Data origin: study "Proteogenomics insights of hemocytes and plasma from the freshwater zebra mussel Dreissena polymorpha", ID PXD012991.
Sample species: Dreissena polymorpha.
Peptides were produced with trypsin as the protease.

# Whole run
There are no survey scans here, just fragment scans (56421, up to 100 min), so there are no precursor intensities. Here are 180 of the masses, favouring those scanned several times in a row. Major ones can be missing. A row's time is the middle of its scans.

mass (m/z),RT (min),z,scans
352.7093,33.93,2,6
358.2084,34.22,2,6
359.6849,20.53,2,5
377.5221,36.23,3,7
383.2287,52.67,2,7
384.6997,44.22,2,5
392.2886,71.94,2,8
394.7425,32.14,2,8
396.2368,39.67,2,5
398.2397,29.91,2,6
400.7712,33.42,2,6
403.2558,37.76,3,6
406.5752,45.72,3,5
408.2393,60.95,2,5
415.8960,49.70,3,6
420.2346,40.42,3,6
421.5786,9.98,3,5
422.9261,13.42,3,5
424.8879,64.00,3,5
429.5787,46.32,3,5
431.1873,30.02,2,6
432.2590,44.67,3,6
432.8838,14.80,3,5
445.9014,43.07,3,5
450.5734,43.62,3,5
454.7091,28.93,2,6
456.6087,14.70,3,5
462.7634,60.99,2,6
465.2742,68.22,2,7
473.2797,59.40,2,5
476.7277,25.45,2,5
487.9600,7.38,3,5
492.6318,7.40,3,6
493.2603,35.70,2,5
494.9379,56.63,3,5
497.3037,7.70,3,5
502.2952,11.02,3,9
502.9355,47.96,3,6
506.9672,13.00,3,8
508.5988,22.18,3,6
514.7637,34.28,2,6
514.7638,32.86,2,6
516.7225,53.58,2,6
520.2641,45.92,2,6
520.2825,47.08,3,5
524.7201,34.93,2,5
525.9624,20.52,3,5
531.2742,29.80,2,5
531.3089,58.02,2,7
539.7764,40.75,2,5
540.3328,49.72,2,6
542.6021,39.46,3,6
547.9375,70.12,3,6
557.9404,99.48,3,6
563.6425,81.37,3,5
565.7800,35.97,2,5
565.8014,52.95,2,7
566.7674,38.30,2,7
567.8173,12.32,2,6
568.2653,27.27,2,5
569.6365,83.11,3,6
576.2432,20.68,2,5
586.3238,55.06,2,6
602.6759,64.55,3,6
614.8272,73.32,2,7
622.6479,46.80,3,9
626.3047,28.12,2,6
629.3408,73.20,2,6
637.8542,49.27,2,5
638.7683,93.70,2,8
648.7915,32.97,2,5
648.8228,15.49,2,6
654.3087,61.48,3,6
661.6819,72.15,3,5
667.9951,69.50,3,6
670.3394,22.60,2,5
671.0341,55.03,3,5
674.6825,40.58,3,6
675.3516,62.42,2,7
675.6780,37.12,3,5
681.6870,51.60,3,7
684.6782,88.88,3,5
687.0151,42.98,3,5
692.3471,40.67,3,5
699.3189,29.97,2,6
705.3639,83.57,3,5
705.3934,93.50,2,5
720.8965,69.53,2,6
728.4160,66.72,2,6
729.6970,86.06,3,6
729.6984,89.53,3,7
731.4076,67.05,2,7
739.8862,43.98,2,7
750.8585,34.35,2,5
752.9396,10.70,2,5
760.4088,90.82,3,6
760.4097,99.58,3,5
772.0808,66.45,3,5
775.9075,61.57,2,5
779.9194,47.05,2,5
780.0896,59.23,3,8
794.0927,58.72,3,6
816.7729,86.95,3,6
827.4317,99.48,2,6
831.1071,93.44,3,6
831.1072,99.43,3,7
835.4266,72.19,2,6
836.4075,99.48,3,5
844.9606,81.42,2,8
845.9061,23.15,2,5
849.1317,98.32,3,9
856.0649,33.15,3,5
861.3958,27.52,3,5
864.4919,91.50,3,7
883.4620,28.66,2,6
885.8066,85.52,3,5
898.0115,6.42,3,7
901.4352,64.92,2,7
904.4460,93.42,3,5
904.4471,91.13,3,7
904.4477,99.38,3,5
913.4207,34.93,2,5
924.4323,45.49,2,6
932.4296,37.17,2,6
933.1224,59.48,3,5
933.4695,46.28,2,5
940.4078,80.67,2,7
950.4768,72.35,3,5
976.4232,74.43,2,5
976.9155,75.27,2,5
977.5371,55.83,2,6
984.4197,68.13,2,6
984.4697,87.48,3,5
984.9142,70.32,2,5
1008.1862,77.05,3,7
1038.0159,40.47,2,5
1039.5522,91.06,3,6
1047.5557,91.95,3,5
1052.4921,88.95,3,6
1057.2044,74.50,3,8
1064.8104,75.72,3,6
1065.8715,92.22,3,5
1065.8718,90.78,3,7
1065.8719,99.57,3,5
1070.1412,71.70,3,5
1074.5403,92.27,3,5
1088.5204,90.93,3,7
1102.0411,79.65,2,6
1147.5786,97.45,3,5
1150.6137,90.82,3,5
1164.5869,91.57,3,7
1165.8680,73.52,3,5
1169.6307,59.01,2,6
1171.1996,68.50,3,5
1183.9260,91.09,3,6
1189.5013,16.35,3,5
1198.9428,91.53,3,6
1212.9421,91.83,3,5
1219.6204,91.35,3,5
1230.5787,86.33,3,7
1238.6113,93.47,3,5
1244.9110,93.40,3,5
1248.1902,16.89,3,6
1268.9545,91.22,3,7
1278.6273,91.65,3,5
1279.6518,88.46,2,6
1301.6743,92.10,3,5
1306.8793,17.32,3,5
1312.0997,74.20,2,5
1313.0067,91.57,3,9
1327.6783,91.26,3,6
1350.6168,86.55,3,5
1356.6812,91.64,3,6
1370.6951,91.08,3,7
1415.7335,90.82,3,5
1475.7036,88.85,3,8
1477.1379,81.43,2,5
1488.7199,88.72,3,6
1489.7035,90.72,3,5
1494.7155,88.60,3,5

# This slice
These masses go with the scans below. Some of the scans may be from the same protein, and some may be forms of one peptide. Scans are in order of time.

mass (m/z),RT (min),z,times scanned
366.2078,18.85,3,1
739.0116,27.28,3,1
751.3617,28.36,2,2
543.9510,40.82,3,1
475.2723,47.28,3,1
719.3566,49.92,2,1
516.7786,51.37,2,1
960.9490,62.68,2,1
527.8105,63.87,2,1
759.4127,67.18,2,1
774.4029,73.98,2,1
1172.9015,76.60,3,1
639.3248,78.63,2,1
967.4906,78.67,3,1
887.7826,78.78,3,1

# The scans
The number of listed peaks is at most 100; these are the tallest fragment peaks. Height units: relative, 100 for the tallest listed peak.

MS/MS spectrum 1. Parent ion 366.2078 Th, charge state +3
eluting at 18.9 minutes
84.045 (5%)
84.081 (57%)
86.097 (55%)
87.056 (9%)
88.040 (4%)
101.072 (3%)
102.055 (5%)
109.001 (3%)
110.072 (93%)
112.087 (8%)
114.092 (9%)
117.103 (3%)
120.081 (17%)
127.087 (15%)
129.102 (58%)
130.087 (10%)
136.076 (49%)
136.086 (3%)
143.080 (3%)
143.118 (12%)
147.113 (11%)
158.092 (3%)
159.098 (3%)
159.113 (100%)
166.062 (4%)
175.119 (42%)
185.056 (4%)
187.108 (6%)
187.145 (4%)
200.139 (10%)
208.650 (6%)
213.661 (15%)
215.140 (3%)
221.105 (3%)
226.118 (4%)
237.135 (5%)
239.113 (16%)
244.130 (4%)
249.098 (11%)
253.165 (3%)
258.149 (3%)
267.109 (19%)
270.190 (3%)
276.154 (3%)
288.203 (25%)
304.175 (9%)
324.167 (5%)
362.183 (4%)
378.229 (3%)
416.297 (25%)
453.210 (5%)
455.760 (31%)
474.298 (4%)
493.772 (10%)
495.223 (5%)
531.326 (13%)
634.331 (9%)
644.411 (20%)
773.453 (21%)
Peaks accounted for:
159.113  a2
110.072  imm. H
84.081  imm. K-17
86.097  imm. L/I
175.119  y1
455.760  y7^2+
416.297  y3
288.203  y2
773.453  y6
644.411  y5
267.109  HE internal
239.113  HE-28 internal
531.326  y4
249.098  HE-18 internal
200.139  y3-17^2+
304.175  y7^3+
112.087  imm. R-17
208.650  y3^2+
187.108  b2
495.223  HEID internal
237.135  VH internal
84.045  imm. E-18
453.210  b4
102.055  imm. E
324.167  b3
88.040  imm. D
244.130  DK internal
378.229  y6-18^2+
158.092  y1-17
Potential peptides: {"SVHEIDKIR": 0.98}

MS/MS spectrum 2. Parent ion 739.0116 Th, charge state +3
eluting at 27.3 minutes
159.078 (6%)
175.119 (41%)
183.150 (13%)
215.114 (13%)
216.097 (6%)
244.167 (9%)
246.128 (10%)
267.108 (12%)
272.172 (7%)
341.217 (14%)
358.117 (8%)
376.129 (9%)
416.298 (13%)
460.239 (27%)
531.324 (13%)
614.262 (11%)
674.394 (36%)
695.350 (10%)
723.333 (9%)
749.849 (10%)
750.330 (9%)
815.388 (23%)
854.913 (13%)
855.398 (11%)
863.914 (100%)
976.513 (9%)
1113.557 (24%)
Peaks accounted for:
863.914  y14^2+
175.119  y1
1113.557  y9
815.388  y13^2+
854.913  y14-18^2+
416.298  y3
531.324  y4
614.262  PIQC[+57.0215]D internal
855.398  y14-17^2+
376.129  b4
976.513  y8
750.330  y12-17^2+
358.117  b4-18
216.097  b3
159.078  GT internal
Potential peptides: {"GGTC[+57.0215]IPIQC[+57.0215]DHSKDDDIKR": 0.99}

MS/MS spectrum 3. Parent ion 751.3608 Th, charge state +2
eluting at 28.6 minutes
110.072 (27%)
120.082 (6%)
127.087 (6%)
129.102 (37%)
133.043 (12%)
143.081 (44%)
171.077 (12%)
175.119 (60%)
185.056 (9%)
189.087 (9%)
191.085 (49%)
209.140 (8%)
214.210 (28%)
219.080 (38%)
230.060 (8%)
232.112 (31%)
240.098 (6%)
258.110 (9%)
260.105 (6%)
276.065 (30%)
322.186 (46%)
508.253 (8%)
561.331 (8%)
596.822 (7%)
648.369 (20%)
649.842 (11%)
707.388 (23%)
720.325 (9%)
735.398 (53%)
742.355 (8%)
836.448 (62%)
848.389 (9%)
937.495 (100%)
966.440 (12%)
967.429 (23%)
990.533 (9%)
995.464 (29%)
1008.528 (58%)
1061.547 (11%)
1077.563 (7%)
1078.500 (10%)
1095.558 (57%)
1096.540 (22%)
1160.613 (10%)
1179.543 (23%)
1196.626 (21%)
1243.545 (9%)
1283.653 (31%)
Peaks accounted for:
937.495  y9
836.448  y8
175.119  y1
1008.528  y10
1095.558  y11
735.398  y7
191.085  a2
219.080  b2
1283.653  y13
1196.626  y12
648.369  y6
171.077  ST-18 internal
990.533  y10-18
189.087  ST internal
742.355  p-18^2+
561.331  y5
1077.563  y11-18
Potential peptides: {"SMSTSATTSSSTVVR": 0.99}

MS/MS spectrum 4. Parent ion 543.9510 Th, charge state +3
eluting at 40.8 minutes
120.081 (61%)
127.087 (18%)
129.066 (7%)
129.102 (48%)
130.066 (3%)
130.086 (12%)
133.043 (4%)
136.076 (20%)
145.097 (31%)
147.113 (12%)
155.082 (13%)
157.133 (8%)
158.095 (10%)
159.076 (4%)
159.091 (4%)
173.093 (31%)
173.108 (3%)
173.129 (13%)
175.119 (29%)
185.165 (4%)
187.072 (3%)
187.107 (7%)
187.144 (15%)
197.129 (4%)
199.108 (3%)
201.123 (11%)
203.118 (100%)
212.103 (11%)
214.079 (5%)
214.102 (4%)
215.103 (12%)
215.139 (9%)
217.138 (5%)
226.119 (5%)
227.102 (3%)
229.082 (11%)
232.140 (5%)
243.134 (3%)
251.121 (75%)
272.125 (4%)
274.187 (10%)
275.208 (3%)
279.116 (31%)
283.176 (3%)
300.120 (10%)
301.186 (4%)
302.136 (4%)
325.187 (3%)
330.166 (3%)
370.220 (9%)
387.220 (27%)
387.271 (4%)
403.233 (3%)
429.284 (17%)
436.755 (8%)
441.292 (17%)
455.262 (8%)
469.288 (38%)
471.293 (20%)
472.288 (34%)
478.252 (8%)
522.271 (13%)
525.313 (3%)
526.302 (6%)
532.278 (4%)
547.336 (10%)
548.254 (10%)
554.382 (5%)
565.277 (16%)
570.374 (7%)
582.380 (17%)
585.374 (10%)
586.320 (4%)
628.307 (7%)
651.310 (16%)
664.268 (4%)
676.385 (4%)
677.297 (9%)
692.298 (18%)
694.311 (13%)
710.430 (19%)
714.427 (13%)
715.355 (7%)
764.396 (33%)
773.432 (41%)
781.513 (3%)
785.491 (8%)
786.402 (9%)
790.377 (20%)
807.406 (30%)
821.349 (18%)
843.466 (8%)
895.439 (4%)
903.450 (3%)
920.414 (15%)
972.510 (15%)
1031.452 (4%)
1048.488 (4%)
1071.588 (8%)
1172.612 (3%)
Peaks accounted for:
120.081  b2-17^2+
469.288  b4
175.119  y1
710.430  b6
692.298  y5
821.349  y6
582.380  b5
441.292  a4
920.414  y7
158.095  y1-17
274.187  y2
370.220  b3
554.382  a5
1048.488  y8
532.278  y4
133.043  imm. C(cam)
1031.452  y8-17
283.176  b5-17^2+
403.233  y3
Potential peptides: {"RVNVIQVEC[+57.0215]EEVR": 0.99}

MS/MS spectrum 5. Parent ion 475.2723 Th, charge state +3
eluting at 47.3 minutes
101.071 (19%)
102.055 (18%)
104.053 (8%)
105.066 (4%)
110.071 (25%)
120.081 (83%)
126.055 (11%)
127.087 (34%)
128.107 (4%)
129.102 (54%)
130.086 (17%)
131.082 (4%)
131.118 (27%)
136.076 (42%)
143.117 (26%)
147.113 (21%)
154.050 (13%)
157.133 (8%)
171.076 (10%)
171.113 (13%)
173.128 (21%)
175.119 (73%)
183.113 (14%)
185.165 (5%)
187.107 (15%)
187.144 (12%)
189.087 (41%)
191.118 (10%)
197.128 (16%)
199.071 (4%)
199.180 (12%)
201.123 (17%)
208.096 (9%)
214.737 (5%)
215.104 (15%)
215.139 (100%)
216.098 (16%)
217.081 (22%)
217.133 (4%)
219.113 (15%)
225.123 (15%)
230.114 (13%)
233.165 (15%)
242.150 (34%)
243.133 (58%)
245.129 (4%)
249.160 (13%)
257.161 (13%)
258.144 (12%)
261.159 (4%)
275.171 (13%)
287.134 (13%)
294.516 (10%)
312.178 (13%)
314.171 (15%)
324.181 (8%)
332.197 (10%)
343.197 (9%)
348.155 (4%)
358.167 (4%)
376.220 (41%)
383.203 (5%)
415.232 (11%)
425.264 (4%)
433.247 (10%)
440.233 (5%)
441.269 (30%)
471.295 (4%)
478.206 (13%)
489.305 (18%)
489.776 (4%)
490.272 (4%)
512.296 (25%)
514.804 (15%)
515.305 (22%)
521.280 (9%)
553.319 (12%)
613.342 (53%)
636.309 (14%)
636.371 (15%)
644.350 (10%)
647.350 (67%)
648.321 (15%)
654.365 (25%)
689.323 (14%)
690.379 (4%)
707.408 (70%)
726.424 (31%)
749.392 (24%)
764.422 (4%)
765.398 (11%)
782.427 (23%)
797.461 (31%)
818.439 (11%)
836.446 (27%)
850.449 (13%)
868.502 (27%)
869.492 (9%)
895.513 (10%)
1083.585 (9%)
Peaks accounted for:
175.119  y1
647.350  y12-17^2+
613.342  y5
242.150  b2
726.424  y6
797.461  y7
868.502  y8
110.071  imm. H
512.296  y4
101.071  imm. Q
225.123  b2-17
312.178  y2
287.134  SQA internal
1083.585  y10
425.264  y3
490.272  y9-17^2+
489.776  y9-18^2+
Potential peptides: {"LQVSQAALTSLHR": 0.99}

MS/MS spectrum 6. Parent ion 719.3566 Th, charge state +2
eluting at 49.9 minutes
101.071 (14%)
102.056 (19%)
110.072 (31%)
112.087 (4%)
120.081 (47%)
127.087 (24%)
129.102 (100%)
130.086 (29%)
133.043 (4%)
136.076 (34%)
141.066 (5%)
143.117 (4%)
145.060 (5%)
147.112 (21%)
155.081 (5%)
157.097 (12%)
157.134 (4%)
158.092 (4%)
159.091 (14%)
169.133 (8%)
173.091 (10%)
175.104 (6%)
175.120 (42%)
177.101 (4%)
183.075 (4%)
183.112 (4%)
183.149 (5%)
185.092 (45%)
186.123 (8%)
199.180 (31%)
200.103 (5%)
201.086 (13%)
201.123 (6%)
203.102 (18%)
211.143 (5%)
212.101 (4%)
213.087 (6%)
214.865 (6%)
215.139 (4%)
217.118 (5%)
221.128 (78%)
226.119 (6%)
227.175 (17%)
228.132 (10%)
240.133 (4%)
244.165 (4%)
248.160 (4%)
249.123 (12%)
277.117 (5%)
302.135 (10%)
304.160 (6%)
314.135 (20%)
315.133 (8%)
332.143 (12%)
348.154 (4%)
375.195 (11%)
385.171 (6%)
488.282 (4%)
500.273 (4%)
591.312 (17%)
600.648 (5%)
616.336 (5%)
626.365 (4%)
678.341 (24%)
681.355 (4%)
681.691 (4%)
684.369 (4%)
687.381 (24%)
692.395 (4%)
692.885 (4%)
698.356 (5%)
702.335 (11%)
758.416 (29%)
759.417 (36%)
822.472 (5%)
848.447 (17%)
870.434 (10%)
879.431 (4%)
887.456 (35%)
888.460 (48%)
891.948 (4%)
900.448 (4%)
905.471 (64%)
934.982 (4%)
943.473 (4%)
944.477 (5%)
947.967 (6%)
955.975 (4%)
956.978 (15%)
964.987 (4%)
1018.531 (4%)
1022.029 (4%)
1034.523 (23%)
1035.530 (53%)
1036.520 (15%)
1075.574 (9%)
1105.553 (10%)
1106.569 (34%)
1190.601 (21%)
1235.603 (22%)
Peaks accounted for:
1035.530  y9 isotope
888.460  y8 isotope
120.081  imm. F
185.092  b2-18
175.120  y1
759.417  y7 isotope
887.456  y8
758.416  y7
687.381  y6
1034.523  y9
314.135  b3-18
102.056  imm. E
203.102  b2
101.071  imm. Q
332.143  b3
375.195  y3
302.135  TEA internal
1105.553  y10
870.434  y8-17
385.171  b4-18
304.160  y2
616.336  y5
348.154  EAF internal
158.092  y1-17
488.282  y4
112.087  imm. R-17
Potential peptides: {"TTEAFEAAQIAER via the M+1 peak": 0.99}

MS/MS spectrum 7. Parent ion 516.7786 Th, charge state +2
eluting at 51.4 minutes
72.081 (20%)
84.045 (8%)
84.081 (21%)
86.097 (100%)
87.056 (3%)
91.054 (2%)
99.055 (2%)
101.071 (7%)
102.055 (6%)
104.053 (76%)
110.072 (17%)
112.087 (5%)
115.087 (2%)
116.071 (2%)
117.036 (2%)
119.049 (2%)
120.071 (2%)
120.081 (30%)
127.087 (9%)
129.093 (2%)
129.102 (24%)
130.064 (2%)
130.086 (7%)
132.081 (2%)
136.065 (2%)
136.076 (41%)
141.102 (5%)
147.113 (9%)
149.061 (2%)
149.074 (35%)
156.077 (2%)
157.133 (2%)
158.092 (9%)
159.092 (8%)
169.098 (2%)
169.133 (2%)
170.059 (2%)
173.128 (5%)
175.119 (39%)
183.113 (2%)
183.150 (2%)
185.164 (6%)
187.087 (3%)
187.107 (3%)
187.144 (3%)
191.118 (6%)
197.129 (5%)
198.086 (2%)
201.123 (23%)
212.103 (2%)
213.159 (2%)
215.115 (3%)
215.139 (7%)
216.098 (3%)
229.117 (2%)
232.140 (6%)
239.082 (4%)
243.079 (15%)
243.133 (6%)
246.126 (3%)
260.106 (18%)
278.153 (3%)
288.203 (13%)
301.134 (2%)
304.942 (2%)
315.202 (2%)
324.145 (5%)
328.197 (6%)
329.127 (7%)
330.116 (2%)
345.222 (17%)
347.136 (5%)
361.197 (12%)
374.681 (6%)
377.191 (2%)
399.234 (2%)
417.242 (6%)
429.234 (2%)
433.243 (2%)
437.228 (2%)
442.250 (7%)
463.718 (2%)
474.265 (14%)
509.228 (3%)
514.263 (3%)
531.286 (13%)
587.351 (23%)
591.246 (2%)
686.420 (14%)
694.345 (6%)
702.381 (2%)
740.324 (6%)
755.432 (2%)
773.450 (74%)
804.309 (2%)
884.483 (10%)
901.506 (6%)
Peaks accounted for:
86.097  imm. L/I
104.053  imm. M
773.450  y7
175.119  y1
587.351  y5
72.081  imm. V
260.106  b2
345.222  y3
243.079  b2-17
474.265  y4
686.420  y6
884.483  y8-17
158.092  y1-17
84.045  imm. E-18
215.139  IE-28 internal
442.250  y8-18^2+
329.127  b3-18
101.071  imm. Q
243.133  IE internal
185.164  VI-28 internal
328.197  y3-17
102.055  imm. E
232.140  y2
901.506  y8
347.136  b3
112.087  imm. R-17
187.107  SV internal
216.098  QS internal
215.115  y2-17
198.086  QS-18 internal
429.234  SVIE internal
755.432  y7-18
213.159  VI internal
169.098  SV-18 internal
Potential peptides: {"MQSVIELGR": 0.99}

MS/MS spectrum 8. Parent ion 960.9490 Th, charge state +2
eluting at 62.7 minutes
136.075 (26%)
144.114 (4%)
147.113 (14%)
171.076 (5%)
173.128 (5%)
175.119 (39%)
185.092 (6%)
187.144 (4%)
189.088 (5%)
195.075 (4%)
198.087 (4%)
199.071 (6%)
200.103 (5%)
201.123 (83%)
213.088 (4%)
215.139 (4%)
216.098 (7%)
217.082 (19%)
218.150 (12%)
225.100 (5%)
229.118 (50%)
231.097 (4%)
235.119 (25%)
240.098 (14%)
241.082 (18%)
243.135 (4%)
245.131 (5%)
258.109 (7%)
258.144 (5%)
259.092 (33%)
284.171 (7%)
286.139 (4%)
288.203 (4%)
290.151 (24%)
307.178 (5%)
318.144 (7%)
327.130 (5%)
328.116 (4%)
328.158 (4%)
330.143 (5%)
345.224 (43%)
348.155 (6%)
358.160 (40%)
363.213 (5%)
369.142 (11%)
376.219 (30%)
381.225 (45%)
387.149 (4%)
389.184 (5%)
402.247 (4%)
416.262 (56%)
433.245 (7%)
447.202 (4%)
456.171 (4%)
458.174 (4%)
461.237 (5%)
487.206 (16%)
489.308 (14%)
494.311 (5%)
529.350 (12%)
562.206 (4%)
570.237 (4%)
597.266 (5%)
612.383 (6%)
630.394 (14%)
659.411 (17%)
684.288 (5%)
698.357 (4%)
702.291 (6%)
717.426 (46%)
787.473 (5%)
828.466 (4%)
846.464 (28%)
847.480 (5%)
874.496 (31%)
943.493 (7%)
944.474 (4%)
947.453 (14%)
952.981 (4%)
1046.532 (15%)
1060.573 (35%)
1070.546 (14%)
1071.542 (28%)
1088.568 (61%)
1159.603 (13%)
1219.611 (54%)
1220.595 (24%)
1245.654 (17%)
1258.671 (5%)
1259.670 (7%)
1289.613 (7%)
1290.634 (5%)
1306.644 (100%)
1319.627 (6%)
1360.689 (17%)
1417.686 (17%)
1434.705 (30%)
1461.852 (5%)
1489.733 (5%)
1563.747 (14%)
Peaks accounted for:
1306.644  y12
201.123  a2
1088.568  y10
416.262  y4
1219.611  y11
229.118  b2
717.426  y7
345.224  y3
358.160  b3
175.119  y1
259.092  EE internal
1434.705  y13
846.464  y8
1071.542  y10-17
217.082  ES internal
241.082  EE-18 internal
1417.686  y13-17
487.206  b4
1070.546  y10-18
240.098  EQ-18 internal
630.394  y6
1563.747  y14
529.350  y5
369.142  EEQ-18 internal
943.493  y9-17
1289.613  y12-17
258.109  EQ internal
216.098  QS internal
199.071  ES-18 internal
612.383  y6-18
702.291  b6
684.288  b6-18
189.088  ST internal
171.076  ST-18 internal
243.135  LE internal
198.087  QS-18 internal
828.466  y8-18
215.139  TI internal
387.149  EEQ internal
187.144  TI-28 internal
288.203  y2
231.097  EE-28 internal
Potential peptides: {"DLEEQSMQNESTIAGLR": 0.99}

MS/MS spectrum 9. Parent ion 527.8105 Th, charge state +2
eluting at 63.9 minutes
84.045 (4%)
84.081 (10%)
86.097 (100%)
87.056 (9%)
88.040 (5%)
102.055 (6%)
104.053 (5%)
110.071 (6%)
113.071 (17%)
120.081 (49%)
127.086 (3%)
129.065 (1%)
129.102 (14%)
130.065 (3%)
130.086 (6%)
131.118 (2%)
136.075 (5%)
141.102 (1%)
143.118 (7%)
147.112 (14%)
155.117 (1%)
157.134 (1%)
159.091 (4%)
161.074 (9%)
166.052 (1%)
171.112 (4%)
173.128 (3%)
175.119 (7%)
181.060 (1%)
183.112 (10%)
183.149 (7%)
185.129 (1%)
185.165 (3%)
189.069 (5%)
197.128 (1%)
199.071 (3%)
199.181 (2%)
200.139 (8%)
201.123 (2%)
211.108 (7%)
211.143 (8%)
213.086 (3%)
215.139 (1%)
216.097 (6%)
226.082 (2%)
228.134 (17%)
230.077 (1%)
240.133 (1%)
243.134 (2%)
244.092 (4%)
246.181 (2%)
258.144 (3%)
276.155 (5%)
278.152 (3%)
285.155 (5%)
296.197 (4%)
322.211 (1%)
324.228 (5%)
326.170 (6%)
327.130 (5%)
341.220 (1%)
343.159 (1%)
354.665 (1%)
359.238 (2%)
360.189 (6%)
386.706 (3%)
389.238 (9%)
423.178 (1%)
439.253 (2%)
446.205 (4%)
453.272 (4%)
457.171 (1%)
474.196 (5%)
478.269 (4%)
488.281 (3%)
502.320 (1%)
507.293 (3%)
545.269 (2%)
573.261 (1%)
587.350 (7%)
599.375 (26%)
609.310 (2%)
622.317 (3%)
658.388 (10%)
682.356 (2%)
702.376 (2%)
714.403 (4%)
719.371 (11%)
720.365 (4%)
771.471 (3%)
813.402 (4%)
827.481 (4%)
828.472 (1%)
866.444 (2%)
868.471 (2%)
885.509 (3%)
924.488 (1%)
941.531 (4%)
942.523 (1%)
Peaks accounted for:
86.097  imm. L/I
599.375  y5
228.134  b2
147.112  y1
129.102  y1-18
84.081  imm. K-17
389.238  y3
87.056  imm. N
200.139  a2
211.108  b2-17
130.086  y1-17
326.170  LDP internal
102.055  imm. E
88.040  imm. D
324.228  PIL internal
276.155  y2
453.272  PILE internal
827.481  y7
714.403  y6
84.045  imm. E-18
941.531  y8
258.144  y2-18
439.253  LDPI internal
343.159  NLD internal
341.220  b3
502.320  y4
Potential peptides: {"INLDPILEK": 0.99}

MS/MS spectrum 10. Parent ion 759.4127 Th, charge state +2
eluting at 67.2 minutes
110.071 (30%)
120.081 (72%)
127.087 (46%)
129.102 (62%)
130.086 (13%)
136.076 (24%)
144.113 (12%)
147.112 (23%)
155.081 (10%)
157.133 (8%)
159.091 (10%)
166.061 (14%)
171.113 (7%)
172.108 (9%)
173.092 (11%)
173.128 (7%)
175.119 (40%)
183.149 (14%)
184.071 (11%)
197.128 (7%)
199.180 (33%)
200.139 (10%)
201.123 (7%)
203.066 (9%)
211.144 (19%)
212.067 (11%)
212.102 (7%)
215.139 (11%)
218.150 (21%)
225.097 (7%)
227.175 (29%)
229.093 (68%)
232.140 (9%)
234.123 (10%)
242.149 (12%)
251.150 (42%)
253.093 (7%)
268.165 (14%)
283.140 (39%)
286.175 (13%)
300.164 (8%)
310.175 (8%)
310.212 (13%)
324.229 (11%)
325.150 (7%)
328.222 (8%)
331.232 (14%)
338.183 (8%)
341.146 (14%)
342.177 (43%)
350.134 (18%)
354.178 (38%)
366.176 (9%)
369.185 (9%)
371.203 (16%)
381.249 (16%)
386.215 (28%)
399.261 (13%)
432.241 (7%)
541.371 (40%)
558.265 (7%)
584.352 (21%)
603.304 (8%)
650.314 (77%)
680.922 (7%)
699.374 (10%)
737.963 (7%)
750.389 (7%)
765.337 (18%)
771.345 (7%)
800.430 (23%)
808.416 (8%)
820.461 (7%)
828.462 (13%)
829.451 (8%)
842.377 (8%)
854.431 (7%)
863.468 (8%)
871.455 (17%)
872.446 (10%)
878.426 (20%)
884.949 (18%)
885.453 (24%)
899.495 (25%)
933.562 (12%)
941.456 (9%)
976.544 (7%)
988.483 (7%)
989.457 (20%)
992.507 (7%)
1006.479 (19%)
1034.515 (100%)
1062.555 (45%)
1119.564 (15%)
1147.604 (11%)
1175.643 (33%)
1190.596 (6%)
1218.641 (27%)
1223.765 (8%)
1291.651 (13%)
Peaks accounted for:
650.314  y5
129.102  y1-18
199.180  a2
227.175  b2
136.076  imm. Y
147.112  y1
878.426  y7
989.457  y8-17
1006.479  y8
765.337  y6
381.249  b4-18
1119.564  y9
341.146  PNE internal
268.165  LTA-18 internal
286.175  LTA internal
310.212  b3-18
1291.651  y11
399.261  b4
130.086  y1-17
310.175  y2
328.222  b3
988.483  y8-18
1190.596  y10
Potential peptides: {"ILTAIQIDPNEYK": 0.99}

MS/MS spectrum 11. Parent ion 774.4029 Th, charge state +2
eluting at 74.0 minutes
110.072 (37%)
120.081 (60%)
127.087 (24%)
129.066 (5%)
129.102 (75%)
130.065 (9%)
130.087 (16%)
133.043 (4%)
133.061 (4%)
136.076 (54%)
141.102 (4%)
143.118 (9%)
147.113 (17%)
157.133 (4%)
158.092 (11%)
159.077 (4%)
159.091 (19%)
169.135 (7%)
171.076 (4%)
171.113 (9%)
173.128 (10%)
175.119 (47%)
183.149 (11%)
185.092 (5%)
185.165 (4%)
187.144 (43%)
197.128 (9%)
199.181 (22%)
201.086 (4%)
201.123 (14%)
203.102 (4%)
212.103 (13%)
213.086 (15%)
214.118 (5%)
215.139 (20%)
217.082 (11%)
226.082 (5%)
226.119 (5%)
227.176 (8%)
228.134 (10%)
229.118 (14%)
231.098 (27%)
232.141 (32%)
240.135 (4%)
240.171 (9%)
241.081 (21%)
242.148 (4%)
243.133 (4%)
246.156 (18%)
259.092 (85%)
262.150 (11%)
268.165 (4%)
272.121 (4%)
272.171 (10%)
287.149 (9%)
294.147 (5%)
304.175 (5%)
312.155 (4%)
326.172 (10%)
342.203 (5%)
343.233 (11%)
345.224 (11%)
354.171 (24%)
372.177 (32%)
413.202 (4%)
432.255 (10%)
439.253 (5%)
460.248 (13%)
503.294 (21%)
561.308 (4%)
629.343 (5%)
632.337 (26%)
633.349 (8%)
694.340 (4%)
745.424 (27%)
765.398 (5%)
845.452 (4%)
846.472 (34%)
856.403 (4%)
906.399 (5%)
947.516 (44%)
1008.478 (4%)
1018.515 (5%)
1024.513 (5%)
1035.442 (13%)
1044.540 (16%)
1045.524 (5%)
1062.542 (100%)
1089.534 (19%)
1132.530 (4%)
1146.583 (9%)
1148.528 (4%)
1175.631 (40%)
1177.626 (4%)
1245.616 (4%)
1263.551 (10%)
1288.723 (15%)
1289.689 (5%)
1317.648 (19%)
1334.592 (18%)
Peaks accounted for:
1062.542  y10
259.092  b2
175.119  y1
947.516  y9
1175.631  y11
846.472  y8
372.177  b3
231.098  a2
745.424  y7
632.337  y6
354.171  b3-18
503.294  y5
241.081  b2-18
1044.540  y10-18
1288.723  y12
262.150  y2
158.092  y1-17
432.255  y4
1045.524  y10-17
342.203  LID internal
765.398  p-17^2+
242.148  AAV internal
Potential peptides: {"EELIDTTIEAAVSR via the M+1 peak": 0.99}

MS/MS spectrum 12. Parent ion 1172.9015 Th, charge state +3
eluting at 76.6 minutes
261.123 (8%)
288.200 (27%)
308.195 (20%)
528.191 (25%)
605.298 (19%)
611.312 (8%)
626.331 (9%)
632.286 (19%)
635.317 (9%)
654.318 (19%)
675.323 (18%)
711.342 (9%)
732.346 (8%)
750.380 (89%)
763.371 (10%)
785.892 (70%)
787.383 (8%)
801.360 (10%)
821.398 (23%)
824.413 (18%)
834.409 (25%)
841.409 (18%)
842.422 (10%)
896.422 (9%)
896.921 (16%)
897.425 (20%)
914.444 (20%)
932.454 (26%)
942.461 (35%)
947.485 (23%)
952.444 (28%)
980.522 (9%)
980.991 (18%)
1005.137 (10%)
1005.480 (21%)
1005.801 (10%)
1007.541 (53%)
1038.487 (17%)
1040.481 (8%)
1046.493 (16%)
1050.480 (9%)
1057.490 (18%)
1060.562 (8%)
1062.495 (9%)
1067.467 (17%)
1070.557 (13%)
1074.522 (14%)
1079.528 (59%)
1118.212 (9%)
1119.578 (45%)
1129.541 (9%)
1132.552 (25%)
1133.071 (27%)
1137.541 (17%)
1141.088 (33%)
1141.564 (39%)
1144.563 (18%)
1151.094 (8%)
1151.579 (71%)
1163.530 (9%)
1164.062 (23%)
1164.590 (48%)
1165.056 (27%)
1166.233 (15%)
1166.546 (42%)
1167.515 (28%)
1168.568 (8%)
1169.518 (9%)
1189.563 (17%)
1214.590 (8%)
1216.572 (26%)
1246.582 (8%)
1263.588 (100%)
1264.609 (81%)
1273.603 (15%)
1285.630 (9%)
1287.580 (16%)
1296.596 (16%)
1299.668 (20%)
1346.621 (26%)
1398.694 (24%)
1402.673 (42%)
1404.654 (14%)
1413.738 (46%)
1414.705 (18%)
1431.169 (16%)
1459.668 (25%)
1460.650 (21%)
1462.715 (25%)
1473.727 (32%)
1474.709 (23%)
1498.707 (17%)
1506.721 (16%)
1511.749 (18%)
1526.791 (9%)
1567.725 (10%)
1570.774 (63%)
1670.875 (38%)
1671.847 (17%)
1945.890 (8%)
Peaks accounted for:
1263.588  y11
750.380  y6
785.892  y14^2+
1570.774  y14
1164.590  y22^2+
1166.546  y10
1473.727  y13
952.444  y8
821.398  y15^2+
308.195  PPI internal
632.286  y11^2+
1067.467  y9
1166.233  p-18^3+
1273.603  b24-17^2+
1169.518  b10-18
635.317  y5-18
1246.582  y11-17
1040.481  b9-18
Potential peptides: {"EMPNLKSEEEFPTLGGNAPPIPVDSDPTTFER via the M+2 peak": 0.80, "EMPNLKSEEEFPTLGGN[+0.9840]APPIPVDSDPTTFER via the M+1 peak": 0.10}

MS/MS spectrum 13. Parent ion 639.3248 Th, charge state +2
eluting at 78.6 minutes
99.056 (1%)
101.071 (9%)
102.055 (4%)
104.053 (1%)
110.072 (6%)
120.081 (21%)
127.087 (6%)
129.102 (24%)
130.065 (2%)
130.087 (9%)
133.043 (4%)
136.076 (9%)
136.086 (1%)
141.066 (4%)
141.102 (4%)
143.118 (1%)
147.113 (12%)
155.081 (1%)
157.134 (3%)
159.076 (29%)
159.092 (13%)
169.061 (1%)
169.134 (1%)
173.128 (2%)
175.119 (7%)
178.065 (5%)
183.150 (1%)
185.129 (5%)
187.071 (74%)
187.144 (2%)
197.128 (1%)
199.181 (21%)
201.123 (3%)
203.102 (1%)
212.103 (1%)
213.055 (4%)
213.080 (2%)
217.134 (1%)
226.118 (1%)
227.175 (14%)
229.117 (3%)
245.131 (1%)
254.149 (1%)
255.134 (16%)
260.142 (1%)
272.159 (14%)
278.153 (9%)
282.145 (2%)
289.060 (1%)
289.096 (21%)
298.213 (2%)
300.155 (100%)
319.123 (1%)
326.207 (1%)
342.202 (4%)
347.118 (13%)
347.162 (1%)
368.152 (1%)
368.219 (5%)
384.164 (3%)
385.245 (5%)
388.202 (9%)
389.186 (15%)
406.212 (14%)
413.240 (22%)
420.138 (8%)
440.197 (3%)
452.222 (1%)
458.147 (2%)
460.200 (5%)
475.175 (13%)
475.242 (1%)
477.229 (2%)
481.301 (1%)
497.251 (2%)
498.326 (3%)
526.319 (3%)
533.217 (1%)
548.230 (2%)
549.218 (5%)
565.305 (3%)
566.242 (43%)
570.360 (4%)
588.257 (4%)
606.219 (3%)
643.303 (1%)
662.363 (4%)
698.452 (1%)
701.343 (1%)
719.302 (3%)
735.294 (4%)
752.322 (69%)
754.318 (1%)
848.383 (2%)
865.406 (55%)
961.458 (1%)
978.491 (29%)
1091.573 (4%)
Peaks accounted for: no assignments
Potential peptides: unknown

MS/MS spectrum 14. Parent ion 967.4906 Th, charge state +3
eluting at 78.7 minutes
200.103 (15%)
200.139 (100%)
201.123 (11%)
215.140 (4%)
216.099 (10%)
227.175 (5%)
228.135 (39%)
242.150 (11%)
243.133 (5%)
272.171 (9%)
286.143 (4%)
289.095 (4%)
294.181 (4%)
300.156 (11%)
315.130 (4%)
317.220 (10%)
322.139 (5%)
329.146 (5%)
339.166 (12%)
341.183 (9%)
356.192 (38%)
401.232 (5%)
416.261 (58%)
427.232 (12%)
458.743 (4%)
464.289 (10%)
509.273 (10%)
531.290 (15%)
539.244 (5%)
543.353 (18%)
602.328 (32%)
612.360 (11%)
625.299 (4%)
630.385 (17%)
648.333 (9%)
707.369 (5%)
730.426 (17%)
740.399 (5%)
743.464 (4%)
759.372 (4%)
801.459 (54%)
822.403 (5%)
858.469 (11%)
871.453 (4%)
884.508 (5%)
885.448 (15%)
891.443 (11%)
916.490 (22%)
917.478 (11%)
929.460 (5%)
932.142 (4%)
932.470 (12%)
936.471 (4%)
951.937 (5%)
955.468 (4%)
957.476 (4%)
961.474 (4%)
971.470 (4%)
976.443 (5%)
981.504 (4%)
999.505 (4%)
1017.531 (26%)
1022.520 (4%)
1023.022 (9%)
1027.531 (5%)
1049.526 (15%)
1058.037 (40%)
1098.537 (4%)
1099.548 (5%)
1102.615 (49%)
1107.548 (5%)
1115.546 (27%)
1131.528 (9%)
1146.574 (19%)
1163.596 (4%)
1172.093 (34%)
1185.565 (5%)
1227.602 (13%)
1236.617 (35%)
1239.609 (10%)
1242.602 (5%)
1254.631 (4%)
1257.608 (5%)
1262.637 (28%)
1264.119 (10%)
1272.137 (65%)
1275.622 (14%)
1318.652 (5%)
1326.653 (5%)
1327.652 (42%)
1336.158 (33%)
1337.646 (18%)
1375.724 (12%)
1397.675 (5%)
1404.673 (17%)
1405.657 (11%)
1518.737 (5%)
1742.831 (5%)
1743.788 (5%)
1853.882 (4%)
Peaks accounted for:
200.139  a2
1272.137  y22^2+
416.261  y3
801.459  y7
1327.652  y23-17^2+
1058.037  y18^2+
228.135  b2
356.192  b3
1236.617  y21^2+
1172.093  y20^2+
1336.158  y23^2+
602.328  y5
1115.546  y19^2+
1017.531  y9
916.490  y8
1146.574  y10
730.426  y6
1404.673  y12
531.290  y4
200.103  QA internal
1049.526  y18-17^2+
1275.622  y11
1227.602  y21-18^2+
339.166  b3-17
427.232  b4
932.470  b16-18^2+
300.156  LDA internal
242.150  LQ internal
509.273  y9^2+
1023.022  y17^2+ isotope
329.146  QAE internal
539.244  b5-17
401.232  y7^2+
243.133  EL internal
1257.608  y11-18
215.140  EL-28 internal
1022.520  y17^2+
1163.596  y20-17^2+
957.476  y16-17^2+
759.372  y13^2+
458.743  y8^2+
Potential peptides: {"NLQAELDALREQLEEETDAKADLQR via the M+2 peak": 0.99}

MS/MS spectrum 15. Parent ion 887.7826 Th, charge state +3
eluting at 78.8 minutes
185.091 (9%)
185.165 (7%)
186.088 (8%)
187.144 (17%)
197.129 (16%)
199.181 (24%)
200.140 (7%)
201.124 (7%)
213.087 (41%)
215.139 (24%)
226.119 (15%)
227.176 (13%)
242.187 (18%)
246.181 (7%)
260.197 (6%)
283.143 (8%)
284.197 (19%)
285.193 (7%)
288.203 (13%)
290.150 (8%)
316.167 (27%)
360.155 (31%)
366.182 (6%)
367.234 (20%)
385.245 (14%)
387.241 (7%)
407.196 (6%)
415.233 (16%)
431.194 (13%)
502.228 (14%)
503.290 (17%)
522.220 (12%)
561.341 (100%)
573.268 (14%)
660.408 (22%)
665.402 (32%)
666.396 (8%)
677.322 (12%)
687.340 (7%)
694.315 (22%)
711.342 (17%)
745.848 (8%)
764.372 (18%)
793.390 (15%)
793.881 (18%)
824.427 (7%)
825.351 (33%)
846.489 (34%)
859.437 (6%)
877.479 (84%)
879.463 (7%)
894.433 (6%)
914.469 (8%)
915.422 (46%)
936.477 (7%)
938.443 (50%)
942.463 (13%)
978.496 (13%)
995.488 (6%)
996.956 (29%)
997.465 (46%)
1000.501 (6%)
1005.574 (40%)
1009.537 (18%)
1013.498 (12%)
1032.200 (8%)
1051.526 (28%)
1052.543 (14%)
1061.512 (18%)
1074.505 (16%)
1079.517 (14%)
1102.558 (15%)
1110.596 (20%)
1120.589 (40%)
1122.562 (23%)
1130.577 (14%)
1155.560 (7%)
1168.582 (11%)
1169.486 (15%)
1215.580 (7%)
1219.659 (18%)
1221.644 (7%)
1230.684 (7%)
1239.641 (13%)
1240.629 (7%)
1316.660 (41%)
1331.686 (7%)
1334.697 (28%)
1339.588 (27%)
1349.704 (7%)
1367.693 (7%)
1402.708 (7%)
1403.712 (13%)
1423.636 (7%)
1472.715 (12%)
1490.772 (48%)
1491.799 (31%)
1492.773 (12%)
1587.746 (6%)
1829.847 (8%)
Peaks accounted for:
561.341  y5
938.443  b8
846.489  y7
825.351  b7
1051.526  b9
316.167  PAF internal
1122.562  b10
694.315  b6
660.408  y6
1110.596  y9
711.342  b13^2+
197.129  y3^2+
415.233  y7-17^2+
1239.641  y10
283.143  b5^2+
201.124  a2
1221.644  y10-18
246.181  y2
366.182  b3
Potential peptides: {"VEHAQEMLLANNAETYWVPAFVK via the M+1 peak": 0.98}

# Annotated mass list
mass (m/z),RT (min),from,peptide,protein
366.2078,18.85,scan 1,SVHEIDKIR,Myosin heavy chain (A0A9D4I5J7)
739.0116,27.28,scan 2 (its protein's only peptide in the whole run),GGTC[+57.0215]IPIQC[+57.0215]DHSKDDDIKR,Dehydrogenase/reductase SDR family member 1 (A0A9D4R344) (rests on one peptide)
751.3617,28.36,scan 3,SMSTSATTSSSTVVR,Myosin heavy chain (A0A9D4I5J7)
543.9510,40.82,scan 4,RVNVIQVEC[+57.0215]EEVR,Myosin heavy chain (A0A9D4I5J7)
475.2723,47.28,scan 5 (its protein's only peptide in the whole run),LQVSQAALTSLHR,Vitellogenin domain-containing protein (A0A9D4LTV2) (rests on one peptide)
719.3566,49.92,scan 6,TTEAFEAAQIAER via the M+1 peak,Myosin heavy chain (A0A9D4I5J7)
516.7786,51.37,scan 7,MQSVIELGR,"Isoleucine--tRNA ligase, cytoplasmic (A0A9D4MP44)"
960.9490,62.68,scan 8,DLEEQSMQNESTIAGLR,Myosin heavy chain (A0A9D4I5J7)
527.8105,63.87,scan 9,INLDPILEK,Protein tweety homolog (A0A9D4LRJ9)
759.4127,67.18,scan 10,ILTAIQIDPNEYK,Myosin heavy chain (A0A9D4I5J7)
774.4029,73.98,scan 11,EELIDTTIEAAVSR via the M+1 peak,"Isoleucine--tRNA ligase, cytoplasmic (A0A9D4MP44)"
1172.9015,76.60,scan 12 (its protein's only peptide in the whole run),EMPNLKSEEEFPTLGGNAPPIPVDSDPTTFER via the M+2 peak (uncertain),Protein CDV3 homolog (A0A9D4BLX9) (rests on one peptide)
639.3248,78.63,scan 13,unassigned,-
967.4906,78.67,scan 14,NLQAELDALREQLEEETDAKADLQR via the M+2 peak,Myosin heavy chain (A0A9D4I5J7)
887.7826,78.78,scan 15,VEHAQEMLLANNAETYWVPAFVK via the M+1 peak,"Isoleucine--tRNA ligase, cytoplasmic (A0A9D4MP44)"

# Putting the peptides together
- Scans 1, 3, 4, 6, 8, 10 and 14: 7 peptides of Myosin heavy chain (DPMN_182601, A0A9D4I5J7). These scans cover residues 743-755, 1175-1191, 1333-1357, 1520-1528, 1662-1687 and 1924-1938 of its 1947 residues.
- Scans 7, 11 and 15: 3 peptides of Isoleucine--tRNA ligase, cytoplasmic (DPMN_005150, A0A9D4MP44). These scans cover residues 429-451 and 822-844 of its 1290 residues.